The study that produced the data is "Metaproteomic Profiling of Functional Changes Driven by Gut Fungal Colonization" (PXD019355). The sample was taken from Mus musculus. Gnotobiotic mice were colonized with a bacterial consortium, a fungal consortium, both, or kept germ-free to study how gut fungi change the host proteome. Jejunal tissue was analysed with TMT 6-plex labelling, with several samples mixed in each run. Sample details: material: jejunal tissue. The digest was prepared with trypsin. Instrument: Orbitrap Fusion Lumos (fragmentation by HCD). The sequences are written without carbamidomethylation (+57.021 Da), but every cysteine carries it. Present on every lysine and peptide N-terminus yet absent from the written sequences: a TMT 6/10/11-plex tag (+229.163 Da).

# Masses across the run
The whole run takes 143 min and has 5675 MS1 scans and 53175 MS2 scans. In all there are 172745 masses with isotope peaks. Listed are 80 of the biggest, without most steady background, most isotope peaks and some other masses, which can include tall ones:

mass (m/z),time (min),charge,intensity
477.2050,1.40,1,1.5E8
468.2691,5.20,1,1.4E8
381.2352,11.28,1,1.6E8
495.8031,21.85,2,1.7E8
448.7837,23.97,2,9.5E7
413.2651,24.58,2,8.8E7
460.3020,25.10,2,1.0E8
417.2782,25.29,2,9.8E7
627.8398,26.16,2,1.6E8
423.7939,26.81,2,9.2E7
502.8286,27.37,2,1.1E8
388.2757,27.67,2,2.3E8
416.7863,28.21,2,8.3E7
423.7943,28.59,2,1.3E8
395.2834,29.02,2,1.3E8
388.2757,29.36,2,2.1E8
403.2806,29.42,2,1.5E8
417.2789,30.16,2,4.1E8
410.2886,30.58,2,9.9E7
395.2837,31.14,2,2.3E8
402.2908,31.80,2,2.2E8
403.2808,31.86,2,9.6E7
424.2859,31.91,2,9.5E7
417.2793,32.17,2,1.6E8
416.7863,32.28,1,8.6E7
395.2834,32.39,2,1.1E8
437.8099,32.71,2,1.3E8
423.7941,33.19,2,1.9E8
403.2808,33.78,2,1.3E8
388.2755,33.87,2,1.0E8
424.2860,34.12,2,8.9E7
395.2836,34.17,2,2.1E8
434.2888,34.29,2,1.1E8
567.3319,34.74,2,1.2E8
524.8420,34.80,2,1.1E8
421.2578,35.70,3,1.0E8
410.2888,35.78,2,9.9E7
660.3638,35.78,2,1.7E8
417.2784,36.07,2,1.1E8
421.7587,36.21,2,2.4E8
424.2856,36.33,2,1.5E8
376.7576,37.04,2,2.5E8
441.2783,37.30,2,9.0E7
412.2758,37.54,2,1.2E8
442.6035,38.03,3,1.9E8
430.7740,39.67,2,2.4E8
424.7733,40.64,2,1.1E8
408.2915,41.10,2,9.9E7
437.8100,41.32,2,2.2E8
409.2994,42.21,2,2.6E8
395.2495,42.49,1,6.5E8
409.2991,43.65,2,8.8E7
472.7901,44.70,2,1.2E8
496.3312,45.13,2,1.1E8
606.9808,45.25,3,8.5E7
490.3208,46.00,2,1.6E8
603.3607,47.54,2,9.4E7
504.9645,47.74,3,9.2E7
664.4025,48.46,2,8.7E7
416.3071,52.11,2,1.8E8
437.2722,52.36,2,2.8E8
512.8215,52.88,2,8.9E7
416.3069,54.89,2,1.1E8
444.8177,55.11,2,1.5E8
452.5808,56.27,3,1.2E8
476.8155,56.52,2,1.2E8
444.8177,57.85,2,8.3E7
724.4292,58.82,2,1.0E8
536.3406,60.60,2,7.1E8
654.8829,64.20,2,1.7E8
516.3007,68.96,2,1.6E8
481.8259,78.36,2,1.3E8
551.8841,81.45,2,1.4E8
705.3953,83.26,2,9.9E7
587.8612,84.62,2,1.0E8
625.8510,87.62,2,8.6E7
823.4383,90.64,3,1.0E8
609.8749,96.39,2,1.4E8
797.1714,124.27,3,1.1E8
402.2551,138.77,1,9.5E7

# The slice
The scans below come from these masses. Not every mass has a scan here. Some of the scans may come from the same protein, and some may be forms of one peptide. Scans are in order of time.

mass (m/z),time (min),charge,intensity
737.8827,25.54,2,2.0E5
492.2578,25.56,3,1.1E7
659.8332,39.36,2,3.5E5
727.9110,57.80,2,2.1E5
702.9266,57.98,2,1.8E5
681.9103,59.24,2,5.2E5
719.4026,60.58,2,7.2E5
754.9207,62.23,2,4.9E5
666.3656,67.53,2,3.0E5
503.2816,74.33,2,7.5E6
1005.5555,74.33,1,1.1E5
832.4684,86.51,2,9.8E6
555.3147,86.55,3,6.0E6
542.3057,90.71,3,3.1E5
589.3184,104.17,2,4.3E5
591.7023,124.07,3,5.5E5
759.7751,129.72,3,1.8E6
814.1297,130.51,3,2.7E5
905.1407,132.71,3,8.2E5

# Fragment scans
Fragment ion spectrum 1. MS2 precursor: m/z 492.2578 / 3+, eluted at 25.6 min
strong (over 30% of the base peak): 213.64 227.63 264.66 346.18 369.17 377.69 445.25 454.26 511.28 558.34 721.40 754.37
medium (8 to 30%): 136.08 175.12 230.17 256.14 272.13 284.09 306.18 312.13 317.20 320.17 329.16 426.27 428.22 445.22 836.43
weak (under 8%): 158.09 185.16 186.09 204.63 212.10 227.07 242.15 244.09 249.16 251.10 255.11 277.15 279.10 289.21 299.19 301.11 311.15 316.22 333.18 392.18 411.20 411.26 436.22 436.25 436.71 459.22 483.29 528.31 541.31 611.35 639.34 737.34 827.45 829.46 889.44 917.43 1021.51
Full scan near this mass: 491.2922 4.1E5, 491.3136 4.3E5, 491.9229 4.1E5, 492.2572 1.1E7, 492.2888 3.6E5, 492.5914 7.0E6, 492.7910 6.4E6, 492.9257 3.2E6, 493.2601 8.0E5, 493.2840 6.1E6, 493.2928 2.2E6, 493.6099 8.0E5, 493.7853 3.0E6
First choice: SHGQDYLVGNR (near certain, 99%)
Protein: Glutathione S-transferase A1 (Gsta1, P13745) (or a close relative)
Peak annotations: 136.08 imm(Y); 158.09 y1-NH3; 175.12 y1; 186.09 internal GQ; 227.63 b2++; 230.17 tag ion; 244.09 internal QD; 249.16 internal YL-CO; 251.10 internal DY-CO; 256.14 b3++; 272.13 y2-NH3; 277.15 internal YL; 279.10 internal DY; 289.21 a1; 301.11 internal GQD; 317.20 b1; 320.17 b4++; 329.16 y3-NH3; 346.18 y3; 369.17 b5-NH3++; 377.69 b5++; 392.18 internal DYL; 426.27 a2; 428.22 y4-NH3; 436.25 b2-H2O; 445.25 y4; 454.26 b2; 459.22 b6++; 483.29 a3; 511.28 b3; 541.31 y5-NH3; 558.34 y5; 611.35 a4; 639.34 b4; 721.40 y6; 737.34 b5-NH3; 754.37 b5; 836.43 y7; 889.44 a6; 917.43 b6; 1021.51 y9

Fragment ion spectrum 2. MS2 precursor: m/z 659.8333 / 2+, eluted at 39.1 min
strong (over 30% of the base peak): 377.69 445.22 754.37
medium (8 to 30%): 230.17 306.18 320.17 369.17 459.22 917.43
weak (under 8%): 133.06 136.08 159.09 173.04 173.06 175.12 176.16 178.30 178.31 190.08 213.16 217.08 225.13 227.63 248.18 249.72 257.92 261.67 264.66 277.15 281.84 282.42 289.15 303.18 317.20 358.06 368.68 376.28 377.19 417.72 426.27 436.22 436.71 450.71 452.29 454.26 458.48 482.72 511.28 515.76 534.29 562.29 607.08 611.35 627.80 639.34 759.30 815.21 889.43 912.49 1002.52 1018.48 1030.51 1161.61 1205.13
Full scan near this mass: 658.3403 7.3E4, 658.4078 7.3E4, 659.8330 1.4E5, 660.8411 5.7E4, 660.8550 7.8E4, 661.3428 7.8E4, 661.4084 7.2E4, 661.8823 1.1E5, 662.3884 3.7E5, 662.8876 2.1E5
Relative to scan 1, the neutral mass is about 156.10 Da lighter. Shared peaks include that scan's b1, b2, b3, b4, b5, b5++, b6 and b6++. Shifted by that mass: scan 1's y3 to 190.08 (y2 here), y4 to 289.15 (y3 here).
First choice: SHGQDYLVGN (near certain, 99%)
Protein: Glutathione S-transferase A1 (Gsta1, P13745) (or a close relative)
Peak annotations: 133.06 y1; 136.08 imm(Y); 173.06 y2-NH3; 190.08 y2; 213.16 internal LV; 230.17 tag ion; 277.15 internal YL; 289.15 y3; 317.20 b1; 368.68 b5-H2O++; 369.17 b5-NH3++; 377.69 b5++; 426.27 a2; 450.71 b6-NH3++; 454.26 b2; 459.22 b6++; 511.28 b3; 515.76 b7++; 611.35 a4; 639.34 b4; 754.37 b5; 889.43 a6; 917.43 b6; 1002.52 a7; 1030.51 b7

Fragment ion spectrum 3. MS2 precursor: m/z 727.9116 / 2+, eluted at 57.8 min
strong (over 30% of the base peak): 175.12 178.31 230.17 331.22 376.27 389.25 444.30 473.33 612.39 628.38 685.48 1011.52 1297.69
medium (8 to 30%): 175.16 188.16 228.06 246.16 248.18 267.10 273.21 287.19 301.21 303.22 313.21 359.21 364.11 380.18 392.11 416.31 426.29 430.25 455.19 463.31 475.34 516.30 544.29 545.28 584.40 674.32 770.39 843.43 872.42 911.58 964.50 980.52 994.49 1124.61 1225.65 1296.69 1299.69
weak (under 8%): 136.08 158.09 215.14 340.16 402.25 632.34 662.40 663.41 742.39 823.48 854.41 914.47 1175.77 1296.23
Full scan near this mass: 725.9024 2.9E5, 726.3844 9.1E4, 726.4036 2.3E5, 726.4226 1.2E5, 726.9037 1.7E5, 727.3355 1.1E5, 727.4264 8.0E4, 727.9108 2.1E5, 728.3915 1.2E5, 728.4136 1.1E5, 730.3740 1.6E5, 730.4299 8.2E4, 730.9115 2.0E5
First choice: TLPAPNQDTLR (near certain, 99%)
Protein: Rho GTPase-activating protein 27 (Arhgap27, A2AB59)
Peak annotations: 158.09 y1-NH3; 175.12 y1; 230.17 tag ion; 303.22 a1; 331.22 b1; 340.16 internal PNQ; 389.25 y3; 416.31 a2; 426.29 b2-H2O; 444.30 b2; 455.19 internal PNQD; 584.40 a4; 612.39 b4; 632.34 y5; 823.48 b6; 843.43 y7; 914.47 y8; 994.49 y9-NH3; 1011.52 y9; 1124.61 y10

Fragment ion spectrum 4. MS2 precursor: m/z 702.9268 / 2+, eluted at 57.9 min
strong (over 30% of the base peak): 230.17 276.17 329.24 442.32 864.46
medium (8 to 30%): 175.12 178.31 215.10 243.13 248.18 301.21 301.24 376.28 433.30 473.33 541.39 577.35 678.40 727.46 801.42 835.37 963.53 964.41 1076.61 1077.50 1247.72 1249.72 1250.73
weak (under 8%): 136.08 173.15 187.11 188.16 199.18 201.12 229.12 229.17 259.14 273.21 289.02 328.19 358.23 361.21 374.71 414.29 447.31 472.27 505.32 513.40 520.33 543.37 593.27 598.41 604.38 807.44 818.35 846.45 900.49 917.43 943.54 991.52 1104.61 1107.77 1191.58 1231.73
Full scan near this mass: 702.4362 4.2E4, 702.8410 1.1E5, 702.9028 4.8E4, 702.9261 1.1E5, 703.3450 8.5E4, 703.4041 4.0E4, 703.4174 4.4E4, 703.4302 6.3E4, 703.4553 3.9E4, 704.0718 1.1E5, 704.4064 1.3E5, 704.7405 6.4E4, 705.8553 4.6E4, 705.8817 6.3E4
First choice: VLVGETGSGK (near certain, 99%)
Protein: ATP-dependent RNA helicase DHX15 (Dhx15, O35286)
Peak annotations: 230.17 tag ion; 301.24 a1; 329.24 b1; 376.28 y1; 433.30 y2; 442.32 b2; 513.40 a3; 520.33 y3; 541.39 b3; 577.35 y4; 598.41 b4; 678.40 y5; 727.46 b5; 807.44 y6; 846.45 y7-H2O; 864.46 y7; 963.53 y8; 1076.61 y9

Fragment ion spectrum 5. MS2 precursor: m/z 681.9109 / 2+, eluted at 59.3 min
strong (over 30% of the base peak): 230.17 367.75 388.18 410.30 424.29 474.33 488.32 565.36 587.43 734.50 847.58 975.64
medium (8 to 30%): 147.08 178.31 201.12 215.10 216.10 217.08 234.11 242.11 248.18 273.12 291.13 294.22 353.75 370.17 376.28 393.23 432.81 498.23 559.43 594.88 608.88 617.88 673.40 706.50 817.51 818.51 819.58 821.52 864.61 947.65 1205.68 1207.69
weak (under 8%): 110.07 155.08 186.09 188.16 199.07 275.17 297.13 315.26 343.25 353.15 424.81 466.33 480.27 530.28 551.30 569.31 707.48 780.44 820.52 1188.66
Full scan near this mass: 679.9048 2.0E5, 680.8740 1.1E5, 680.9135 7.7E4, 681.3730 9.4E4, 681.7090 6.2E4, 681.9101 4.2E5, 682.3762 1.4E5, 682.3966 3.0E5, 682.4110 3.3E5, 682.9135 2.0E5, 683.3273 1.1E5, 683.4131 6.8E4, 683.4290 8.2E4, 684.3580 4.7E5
First choice: KFLQPGSQ (near certain, 99%)
Protein: Glutathione S-transferase A1 (Gsta1, P13745) (or a close relative)
Peak annotations: 147.08 y1; 155.08 internal PG; 216.10 y2-H2O; 217.08 y2-NH3; 230.17 tag ion; 234.11 y2; 242.11 internal PGS; 273.12 y3-H2O; 291.13 y3; 370.17 y4-H2O; 388.18 y4; 488.32 b4++; 498.23 y5-H2O; 559.43 a1; 565.36 b6++; 587.43 b1; 608.88 b7++; 673.40 prec-NH3++; 706.50 a2; 734.50 b2; 819.58 a3; 847.58 b3; 947.65 a4; 975.64 b4

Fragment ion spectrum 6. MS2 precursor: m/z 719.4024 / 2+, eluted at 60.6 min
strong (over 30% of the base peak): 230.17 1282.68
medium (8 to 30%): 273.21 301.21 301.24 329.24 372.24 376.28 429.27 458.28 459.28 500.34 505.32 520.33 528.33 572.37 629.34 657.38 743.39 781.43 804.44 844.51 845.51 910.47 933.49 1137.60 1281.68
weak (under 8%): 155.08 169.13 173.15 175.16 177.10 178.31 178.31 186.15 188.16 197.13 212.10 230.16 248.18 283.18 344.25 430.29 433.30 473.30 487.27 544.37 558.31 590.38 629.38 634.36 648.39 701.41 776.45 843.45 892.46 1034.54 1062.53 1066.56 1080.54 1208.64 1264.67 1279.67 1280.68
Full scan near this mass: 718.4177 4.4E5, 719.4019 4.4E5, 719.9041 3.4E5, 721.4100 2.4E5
First choice: AAGVEFEEK (near certain, 99%)
Protein: Glutathione S-transferase A1 (Gsta1, P13745) (or a close relative)
Peak annotations: 230.17 tag ion; 273.21 a1; 301.21 b1; 344.25 a2; 372.24 b2; 376.28 y1; 429.27 b3; 500.34 a4; 505.32 y2; 528.33 b4; 629.38 a5; 634.36 y3; 657.38 b5; 776.45 a6; 781.43 y4; 804.44 b6; 892.46 y5-H2O; 910.47 y5; 933.49 b7; 1034.54 a8; 1062.53 b8; 1066.56 y7; 1137.60 y8

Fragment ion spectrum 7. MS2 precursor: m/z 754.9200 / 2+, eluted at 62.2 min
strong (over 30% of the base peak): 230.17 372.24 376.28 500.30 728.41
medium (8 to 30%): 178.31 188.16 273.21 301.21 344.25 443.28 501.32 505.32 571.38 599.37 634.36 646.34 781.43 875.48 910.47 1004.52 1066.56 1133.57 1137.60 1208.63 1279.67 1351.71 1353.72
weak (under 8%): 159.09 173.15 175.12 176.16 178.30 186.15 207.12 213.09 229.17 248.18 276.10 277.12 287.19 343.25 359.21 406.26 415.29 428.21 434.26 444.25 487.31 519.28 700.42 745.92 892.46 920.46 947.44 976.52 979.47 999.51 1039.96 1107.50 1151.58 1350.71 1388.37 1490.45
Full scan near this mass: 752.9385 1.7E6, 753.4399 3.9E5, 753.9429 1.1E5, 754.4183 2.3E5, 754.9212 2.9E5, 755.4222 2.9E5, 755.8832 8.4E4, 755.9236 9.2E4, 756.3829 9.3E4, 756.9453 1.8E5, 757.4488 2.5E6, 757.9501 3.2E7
Relative to scan 6, the neutral mass is about 71.04 Da heavier. The peaks in common include that scan's b2, y1, y2, y3, y4, y5, y7 and y8. Moved by the same mass: that scan's b3 to 500.30 (b4 here), b4 to 599.37 (b5 here), b5 to 728.41 (b6 here), b6 to 875.48 (b7 here), b7 to 1004.52 (b8 here).
First choice: AAAGVEFEEK (near certain, 99%)
Protein: Glutathione S-transferase A1 (Gsta1, P13745) (or a close relative)
Peak annotations: 230.17 tag ion; 273.21 a1; 277.12 internal EF; 301.21 b1; 344.25 a2; 372.24 b2; 376.28 y1; 415.29 a3; 443.28 b3; 487.31 y2-H2O; 500.30 b4; 505.32 y2; 571.38 a5; 599.37 b5; 634.36 y3; 700.42 a6; 728.41 b6; 745.92 prec-H2O++; 781.43 y4; 875.48 b7; 892.46 y5-H2O; 910.47 y5; 976.52 a8; 1004.52 b8; 1066.56 y7; 1133.57 b9; 1137.60 y8; 1208.63 y9

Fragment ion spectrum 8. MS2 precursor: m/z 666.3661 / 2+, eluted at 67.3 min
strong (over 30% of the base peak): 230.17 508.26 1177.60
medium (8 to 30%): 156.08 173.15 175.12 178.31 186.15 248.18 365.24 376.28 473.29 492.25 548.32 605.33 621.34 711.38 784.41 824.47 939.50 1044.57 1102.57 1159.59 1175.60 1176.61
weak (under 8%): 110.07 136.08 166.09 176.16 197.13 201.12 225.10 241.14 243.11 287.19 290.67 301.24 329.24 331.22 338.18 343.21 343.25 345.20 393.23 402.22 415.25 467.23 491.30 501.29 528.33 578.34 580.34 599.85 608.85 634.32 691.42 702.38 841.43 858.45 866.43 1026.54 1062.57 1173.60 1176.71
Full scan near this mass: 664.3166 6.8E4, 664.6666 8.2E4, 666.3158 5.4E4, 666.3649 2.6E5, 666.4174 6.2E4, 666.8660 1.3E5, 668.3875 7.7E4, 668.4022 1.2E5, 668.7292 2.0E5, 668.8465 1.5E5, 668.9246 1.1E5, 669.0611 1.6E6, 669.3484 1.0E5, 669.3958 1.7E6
First choice: YDLYGKD (near certain, 99%)
Protein: Glutathione S-transferase A1 (Gsta1, P13745) (or a close relative)
Peak annotations: 136.08 imm(Y); 230.17 tag ion; 365.24 a1; 393.23 b1; 473.29 y2-H2O; 491.30 y2; 508.26 b2; 548.32 y3; 599.85 b6++; 621.34 b3; 711.38 y4; 784.41 b4; 824.47 y5; 841.43 b5; 939.50 y6

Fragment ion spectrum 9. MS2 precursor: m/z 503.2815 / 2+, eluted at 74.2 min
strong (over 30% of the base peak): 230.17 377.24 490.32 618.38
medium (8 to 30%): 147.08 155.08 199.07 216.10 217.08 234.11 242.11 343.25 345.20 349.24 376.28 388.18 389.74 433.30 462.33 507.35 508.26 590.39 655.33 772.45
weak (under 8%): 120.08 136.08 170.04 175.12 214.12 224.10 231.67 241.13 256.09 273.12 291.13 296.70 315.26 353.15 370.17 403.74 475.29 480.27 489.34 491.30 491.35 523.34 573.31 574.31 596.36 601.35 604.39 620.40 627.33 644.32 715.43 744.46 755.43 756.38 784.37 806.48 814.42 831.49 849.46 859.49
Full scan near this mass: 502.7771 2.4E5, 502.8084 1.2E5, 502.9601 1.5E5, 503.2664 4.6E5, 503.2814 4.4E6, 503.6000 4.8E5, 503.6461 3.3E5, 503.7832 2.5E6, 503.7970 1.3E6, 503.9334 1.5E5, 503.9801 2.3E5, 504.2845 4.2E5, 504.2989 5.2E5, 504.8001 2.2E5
Against scan 5, this peptide measures about 357.26 Da lighter. Recurring here: that scan's y1, y2, y3 and y4. Moved by the same mass: scan 5's b2 to 377.24 (b1 here), b3 to 490.32 (b2 here), b4 to 618.38 (b3 here).
First choice: FLQPGSQ (near certain, 99%)
Protein: Glutathione S-transferase A1 (Gsta1, P13745) (or a close relative)
Peak annotations: 120.08 imm(F); 147.08 y1; 155.08 internal PG; 216.10 y2-H2O; 217.08 y2-NH3; 224.10 internal PGS-H2O; 230.17 tag ion; 234.11 y2; 242.11 internal PGS; 273.12 y3-H2O; 291.13 y3; 349.24 a1; 370.17 y4-H2O; 377.24 b1; 388.18 y4; 462.33 a2; 490.32 b2; 590.39 a3; 601.35 b3-NH3; 618.38 b3; 715.43 b4; 744.46 a5; 755.43 b5-NH3; 772.45 b5; 831.49 a6; 859.49 b6

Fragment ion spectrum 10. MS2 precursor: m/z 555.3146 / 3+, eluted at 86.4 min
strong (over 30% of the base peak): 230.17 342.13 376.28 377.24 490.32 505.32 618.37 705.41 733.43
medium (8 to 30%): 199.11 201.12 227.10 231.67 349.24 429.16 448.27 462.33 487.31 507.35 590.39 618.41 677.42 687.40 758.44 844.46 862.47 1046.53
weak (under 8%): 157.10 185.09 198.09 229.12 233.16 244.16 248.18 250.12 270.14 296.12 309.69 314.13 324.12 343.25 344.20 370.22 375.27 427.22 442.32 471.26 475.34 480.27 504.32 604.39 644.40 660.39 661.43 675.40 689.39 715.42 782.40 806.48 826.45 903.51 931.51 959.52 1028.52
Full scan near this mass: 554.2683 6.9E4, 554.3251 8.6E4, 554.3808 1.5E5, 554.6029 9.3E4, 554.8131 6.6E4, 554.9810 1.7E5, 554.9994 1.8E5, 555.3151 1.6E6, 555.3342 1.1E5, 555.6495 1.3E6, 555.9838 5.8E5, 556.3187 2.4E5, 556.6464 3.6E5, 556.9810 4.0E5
First choice: FIQSPEDLEK (near certain, 99%)
Protein: Glutathione S-transferase A1 (Gsta1, P13745) (or a close relative)
Peak annotations: 157.10 internal SP-CO; 185.09 internal SP; 199.11 internal PE-CO; 201.12 internal DL-CO; 227.10 internal PE; 229.12 internal DL; 230.17 tag ion; 244.16 y2-H2O++; 296.12 internal SPE-H2O; 314.13 internal SPE; 324.12 internal PED-H2O; 342.13 internal PED; 349.24 a1; 376.28 y1; 377.24 b1; 429.16 internal SPED; 462.33 a2; 471.26 y6-H2O++; 480.27 y6++; 487.31 y2-H2O; 490.32 b2; 505.32 y2; 590.39 a3; 618.37 b3; 618.41 y3; 677.42 a4; 687.40 b4-H2O; 705.41 b4; 715.42 y4-H2O; 733.43 y4; 844.46 y5-H2O; 862.47 y5; 903.51 a6; 931.51 b6; 959.52 y6; 1028.52 b7-H2O; 1046.53 b7

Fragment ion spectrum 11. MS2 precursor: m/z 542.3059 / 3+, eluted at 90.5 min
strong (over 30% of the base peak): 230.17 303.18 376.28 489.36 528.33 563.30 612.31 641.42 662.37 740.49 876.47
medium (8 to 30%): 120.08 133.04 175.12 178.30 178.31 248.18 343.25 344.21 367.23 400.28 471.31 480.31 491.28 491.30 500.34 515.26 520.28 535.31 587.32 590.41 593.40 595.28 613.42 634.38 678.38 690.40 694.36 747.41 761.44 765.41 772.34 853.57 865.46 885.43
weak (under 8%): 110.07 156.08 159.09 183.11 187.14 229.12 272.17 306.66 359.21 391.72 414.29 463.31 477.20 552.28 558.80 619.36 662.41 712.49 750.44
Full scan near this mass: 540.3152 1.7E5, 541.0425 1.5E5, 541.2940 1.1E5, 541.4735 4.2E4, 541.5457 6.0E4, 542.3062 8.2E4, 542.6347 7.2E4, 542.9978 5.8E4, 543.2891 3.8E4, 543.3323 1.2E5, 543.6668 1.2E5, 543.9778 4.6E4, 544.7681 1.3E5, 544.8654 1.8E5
First choice: IGQLVLCPPDQR (near certain, 99%)
Protein: Glutathione S-transferase A1 (Gsta1, P13745) (or a close relative)
Peak annotations: 133.04 imm(C(cam)); 175.12 y1; 230.17 tag ion; 303.18 y2; 306.66 y5++; 343.25 b1; 400.28 b2; 500.34 a3; 515.26 y4; 528.33 b3; 595.28 y5-NH3; 612.31 y5; 613.42 a4; 641.42 b4; 712.49 a5; 740.49 b5; 772.34 y6; 853.57 b6; 885.43 y7

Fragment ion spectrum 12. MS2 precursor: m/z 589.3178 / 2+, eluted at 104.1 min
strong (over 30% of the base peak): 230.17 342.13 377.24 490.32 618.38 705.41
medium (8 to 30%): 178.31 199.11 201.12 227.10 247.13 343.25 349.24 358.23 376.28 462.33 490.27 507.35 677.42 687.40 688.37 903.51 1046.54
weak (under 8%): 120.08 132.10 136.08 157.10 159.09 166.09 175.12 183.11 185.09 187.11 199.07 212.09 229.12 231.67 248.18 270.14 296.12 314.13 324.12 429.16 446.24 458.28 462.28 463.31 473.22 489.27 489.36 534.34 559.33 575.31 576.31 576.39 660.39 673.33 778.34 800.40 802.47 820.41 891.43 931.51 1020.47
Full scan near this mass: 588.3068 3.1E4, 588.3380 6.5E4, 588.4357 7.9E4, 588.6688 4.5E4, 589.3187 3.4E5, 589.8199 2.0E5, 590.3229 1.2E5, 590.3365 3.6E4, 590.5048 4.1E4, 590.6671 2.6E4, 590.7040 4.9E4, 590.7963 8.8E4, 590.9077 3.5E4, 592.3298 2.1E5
Against scan 10, the neutral mass is about 486.30 Da lighter. Recurring here: that scan's b1, b2, b3, b4, b6 and b7. Moved by the same mass: scan 10's y3 to 132.10 (y1 here), y4 to 247.13 (y2 here), y6 to 473.22 (y4 here).
First choice: FIQSPEDL (near certain, 99%)
Protein: Glutathione S-transferase A1 (Gsta1, P13745) (or a close relative)
Peak annotations: 120.08 imm(F); 132.10 y1; 157.10 internal SP-CO; 185.09 internal SP; 199.11 internal PE-CO; 227.10 internal PE; 229.12 y2-H2O; 230.17 tag ion; 247.13 y2; 296.12 internal SPE-H2O; 314.13 internal SPE; 324.12 internal PED-H2O; 342.13 internal PED; 349.24 a1; 377.24 b1; 429.16 internal SPED; 462.33 a2; 473.22 y4; 490.32 b2; 618.38 b3; 677.42 a4; 687.40 b4-H2O; 705.41 b4; 802.47 b5; 903.51 a6; 931.51 b6; 1046.54 b7

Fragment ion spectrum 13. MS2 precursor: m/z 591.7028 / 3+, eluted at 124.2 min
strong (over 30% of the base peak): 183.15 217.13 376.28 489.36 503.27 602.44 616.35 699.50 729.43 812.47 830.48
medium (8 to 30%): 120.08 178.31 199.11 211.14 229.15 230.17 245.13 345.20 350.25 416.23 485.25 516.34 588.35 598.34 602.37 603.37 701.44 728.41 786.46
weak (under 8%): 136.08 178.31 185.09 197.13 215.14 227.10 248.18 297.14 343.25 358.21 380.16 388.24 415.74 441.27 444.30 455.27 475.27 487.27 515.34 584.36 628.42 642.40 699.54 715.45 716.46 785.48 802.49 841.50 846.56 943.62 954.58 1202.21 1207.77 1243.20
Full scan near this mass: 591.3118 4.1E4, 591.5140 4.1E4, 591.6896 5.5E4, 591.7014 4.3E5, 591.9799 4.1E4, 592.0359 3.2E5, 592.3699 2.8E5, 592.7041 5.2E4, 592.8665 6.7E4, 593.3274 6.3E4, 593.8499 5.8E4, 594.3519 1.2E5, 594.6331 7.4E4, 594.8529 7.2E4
First choice: DASLLTPFPLLK (near certain, 99%)
Protein: Glutathione S-transferase A1 (Gsta1, P13745) (or a close relative)
Peak annotations: 120.08 imm(F); 183.15 internal PL-CO; 197.13 internal LT-H2O; 199.11 internal TP; 211.14 internal PL; 215.14 internal LT; 217.13 internal PF-CO; 230.17 tag ion; 245.13 internal PF; 345.20 b1; 350.25 y4++; 358.21 internal FPL; 376.28 y1; 388.24 a2; 416.23 b2; 455.27 internal PFPL; 475.27 a3; 485.25 b3-H2O; 489.36 y2; 503.27 b3; 588.35 a4; 598.34 b4-H2O; 602.44 y3; 616.35 b4; 699.50 y4; 701.44 a5; 729.43 b5; 802.49 a6; 812.47 b6-H2O; 830.48 b6; 846.56 y5; 943.62 y6

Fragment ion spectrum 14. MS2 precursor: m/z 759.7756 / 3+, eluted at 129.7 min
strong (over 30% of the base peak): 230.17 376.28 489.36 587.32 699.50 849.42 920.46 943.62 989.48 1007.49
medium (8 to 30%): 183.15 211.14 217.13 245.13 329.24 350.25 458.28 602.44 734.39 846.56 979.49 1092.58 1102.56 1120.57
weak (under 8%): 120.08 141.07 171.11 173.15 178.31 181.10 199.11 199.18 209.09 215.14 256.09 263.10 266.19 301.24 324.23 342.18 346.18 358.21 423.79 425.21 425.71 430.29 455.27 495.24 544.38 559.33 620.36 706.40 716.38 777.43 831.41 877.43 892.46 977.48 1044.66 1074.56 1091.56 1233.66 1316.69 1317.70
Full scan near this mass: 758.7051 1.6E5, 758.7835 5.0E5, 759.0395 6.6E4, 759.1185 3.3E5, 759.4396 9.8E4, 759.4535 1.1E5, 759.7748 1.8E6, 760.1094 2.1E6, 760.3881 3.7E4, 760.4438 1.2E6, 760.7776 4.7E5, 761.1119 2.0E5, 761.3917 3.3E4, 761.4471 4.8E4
Against scan 13, this peptide measures about 504.22 Da heavier. The peaks in common include scan 13's y1, y2, y3, y4, y4++, y5 and y6. Shifted by that mass: scan 13's b1 to 849.42 (b5 here), b2 to 920.46 (b6 here), b3 to 1007.49 (b7 here), b4 to 1120.57 (b8 here), b5 to 1233.66 (b9 here).
First choice: VEEFDASLLTPFPLLK (near certain, 99%)
Protein: Glutathione S-transferase A1 (Gsta1, P13745)
Peak annotations: 120.08 imm(F); 171.11 internal TP-CO; 181.10 internal TP-H2O; 183.15 internal PL-CO; 199.11 internal TP; 211.14 internal PL; 215.14 internal LT; 217.13 internal PF-CO; 230.17 tag ion; 245.13 internal PF; 263.10 internal FD; 301.24 a1; 324.23 internal PLL; 329.24 b1; 342.18 internal PFP; 346.18 internal TPF; 350.25 y4++; 358.21 internal FPL; 376.28 y1; 423.79 y5++; 430.29 a2; 455.27 internal PFPL; 458.28 b2; 489.36 y2; 559.33 a3; 587.32 b3; 602.44 y3; 699.50 y4; 706.40 a4; 716.38 b4-H2O; 734.39 b4; 831.41 b5-H2O; 846.56 y5; 849.42 b5; 892.46 a6; 920.46 b6; 943.62 y6; 979.49 a7; 989.48 b7-H2O; 1007.49 b7; 1044.66 y7; 1092.58 a8; 1102.56 b8-H2O; 1120.57 b8; 1233.66 b9; 1316.69 b10-H2O; 1317.70 b10-H2O 13C

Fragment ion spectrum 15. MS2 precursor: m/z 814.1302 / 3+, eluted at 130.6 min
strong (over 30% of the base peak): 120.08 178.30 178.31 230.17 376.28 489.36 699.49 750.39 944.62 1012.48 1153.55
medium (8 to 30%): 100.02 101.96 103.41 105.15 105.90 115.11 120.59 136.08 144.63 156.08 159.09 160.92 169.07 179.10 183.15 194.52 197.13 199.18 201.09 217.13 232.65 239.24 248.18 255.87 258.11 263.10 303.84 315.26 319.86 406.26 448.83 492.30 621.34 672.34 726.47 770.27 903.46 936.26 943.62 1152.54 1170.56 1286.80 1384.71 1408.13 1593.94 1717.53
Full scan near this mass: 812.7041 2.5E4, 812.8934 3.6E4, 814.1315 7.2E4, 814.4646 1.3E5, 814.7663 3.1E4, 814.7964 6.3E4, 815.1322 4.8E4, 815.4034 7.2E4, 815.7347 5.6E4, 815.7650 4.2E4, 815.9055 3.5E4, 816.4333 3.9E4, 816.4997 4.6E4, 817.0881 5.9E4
Relative to scan 14, this peptide measures about 163.06 Da heavier. Shared peaks include that scan's y1, y2, y4 and y6. Moved by the same mass: that scan's b1 to 492.30 (b2 here), b2 to 621.34 (b3 here), b3 to 750.39 (b4 here), b5 to 1012.48 (b6 here), b7 to 1170.56 (b8 here).
First choice: YVEEFDASLLTPFPLLK (near certain, 99%)
Protein: Glutathione S-transferase A1 (Gsta1, P13745)
Peak annotations: 120.08 imm(F); 136.08 imm(Y); 230.17 tag ion; 376.28 y1; 489.36 y2; 492.30 b2; 621.34 b3; 699.49 y4; 750.39 b4; 943.62 y6; 1012.48 b6; 1152.54 b8-H2O; 1153.55 b8-H2O 13C; 1170.56 b8

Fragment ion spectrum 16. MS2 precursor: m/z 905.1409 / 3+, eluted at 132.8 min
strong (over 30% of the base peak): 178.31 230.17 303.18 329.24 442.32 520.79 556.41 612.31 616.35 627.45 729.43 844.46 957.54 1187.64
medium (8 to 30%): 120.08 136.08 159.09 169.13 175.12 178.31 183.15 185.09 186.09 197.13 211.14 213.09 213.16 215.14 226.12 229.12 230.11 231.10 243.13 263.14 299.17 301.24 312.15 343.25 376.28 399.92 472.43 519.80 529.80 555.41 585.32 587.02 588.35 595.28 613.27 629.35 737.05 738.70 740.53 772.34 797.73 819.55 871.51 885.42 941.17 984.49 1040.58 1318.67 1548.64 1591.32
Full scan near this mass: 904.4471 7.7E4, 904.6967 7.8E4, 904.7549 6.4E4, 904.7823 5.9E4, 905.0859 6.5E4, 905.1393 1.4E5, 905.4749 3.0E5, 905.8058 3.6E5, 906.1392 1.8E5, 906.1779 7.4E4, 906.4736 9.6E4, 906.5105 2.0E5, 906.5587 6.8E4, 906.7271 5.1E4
Compared with scan 11, this peptide measures about 1088.51 Da heavier. Shared peaks include scan 11's y1, y2, y5, y6 and y7.
First choice: SEGILDLTEMIGQLVLCPPDQR (near certain, 99%)
Protein: Glutathione S-transferase A1 (Gsta1, P13745)
Peak annotations: 175.12 y1; 230.17 tag ion; 299.17 internal IGQ; 303.18 y2; 588.35 a4; 595.28 y5-NH3; 612.31 y5; 616.35 b4; 729.43 b5; 772.34 y6; 844.46 b6; 885.42 y7; 957.54 b7; 984.49 y8; 1040.58 b8-H2O; 1187.64 b9; 1318.67 b10

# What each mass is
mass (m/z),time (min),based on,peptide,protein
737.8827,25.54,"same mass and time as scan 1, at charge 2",SHGQDYLVGNR,Gsta1 (or a close relative)
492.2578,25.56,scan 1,SHGQDYLVGNR,Gsta1 (or a close relative)
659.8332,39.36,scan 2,SHGQDYLVGN,Gsta1 (or a close relative)
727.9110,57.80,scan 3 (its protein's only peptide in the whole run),TLPAPNQDTLR,Arhgap27 (rests on one peptide)
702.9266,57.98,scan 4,VLVGETGSGK,Dhx15
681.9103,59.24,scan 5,KFLQPGSQ,Gsta1 (or a close relative)
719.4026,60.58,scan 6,AAGVEFEEK,Gsta1 (or a close relative)
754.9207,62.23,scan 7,AAAGVEFEEK,Gsta1 (or a close relative)
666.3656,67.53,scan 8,YDLYGKD,Gsta1 (or a close relative)
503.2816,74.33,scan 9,FLQPGSQ,Gsta1 (or a close relative)
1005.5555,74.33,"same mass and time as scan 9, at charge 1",FLQPGSQ,Gsta1 (or a close relative)
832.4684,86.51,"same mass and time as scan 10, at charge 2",FIQSPEDLEK,Gsta1 (or a close relative)
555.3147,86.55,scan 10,FIQSPEDLEK,Gsta1 (or a close relative)
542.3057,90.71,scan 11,IGQLVLCPPDQR,Gsta1 (or a close relative)
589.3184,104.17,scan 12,FIQSPEDL,Gsta1 (or a close relative)
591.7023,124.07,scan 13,DASLLTPFPLLK,Gsta1 (or a close relative)
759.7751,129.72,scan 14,VEEFDASLLTPFPLLK,Gsta1
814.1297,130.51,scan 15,YVEEFDASLLTPFPLLK,Gsta1
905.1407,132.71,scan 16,SEGILDLTEMIGQLVLCPPDQR,Gsta1

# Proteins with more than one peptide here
- Scans 1, 2, 5, 6, 7, 8, 9, 10, 11, 12, 13, 14, 15 and 16: 14 peptides of Glutathione S-transferase A1 (Gsta1, P13745). These scans cover residues 24-43, 79-85, 96-117, 142-152, 166-182 and 196-203 of its 223 residues. 11 of the peptides could also come from a close relative.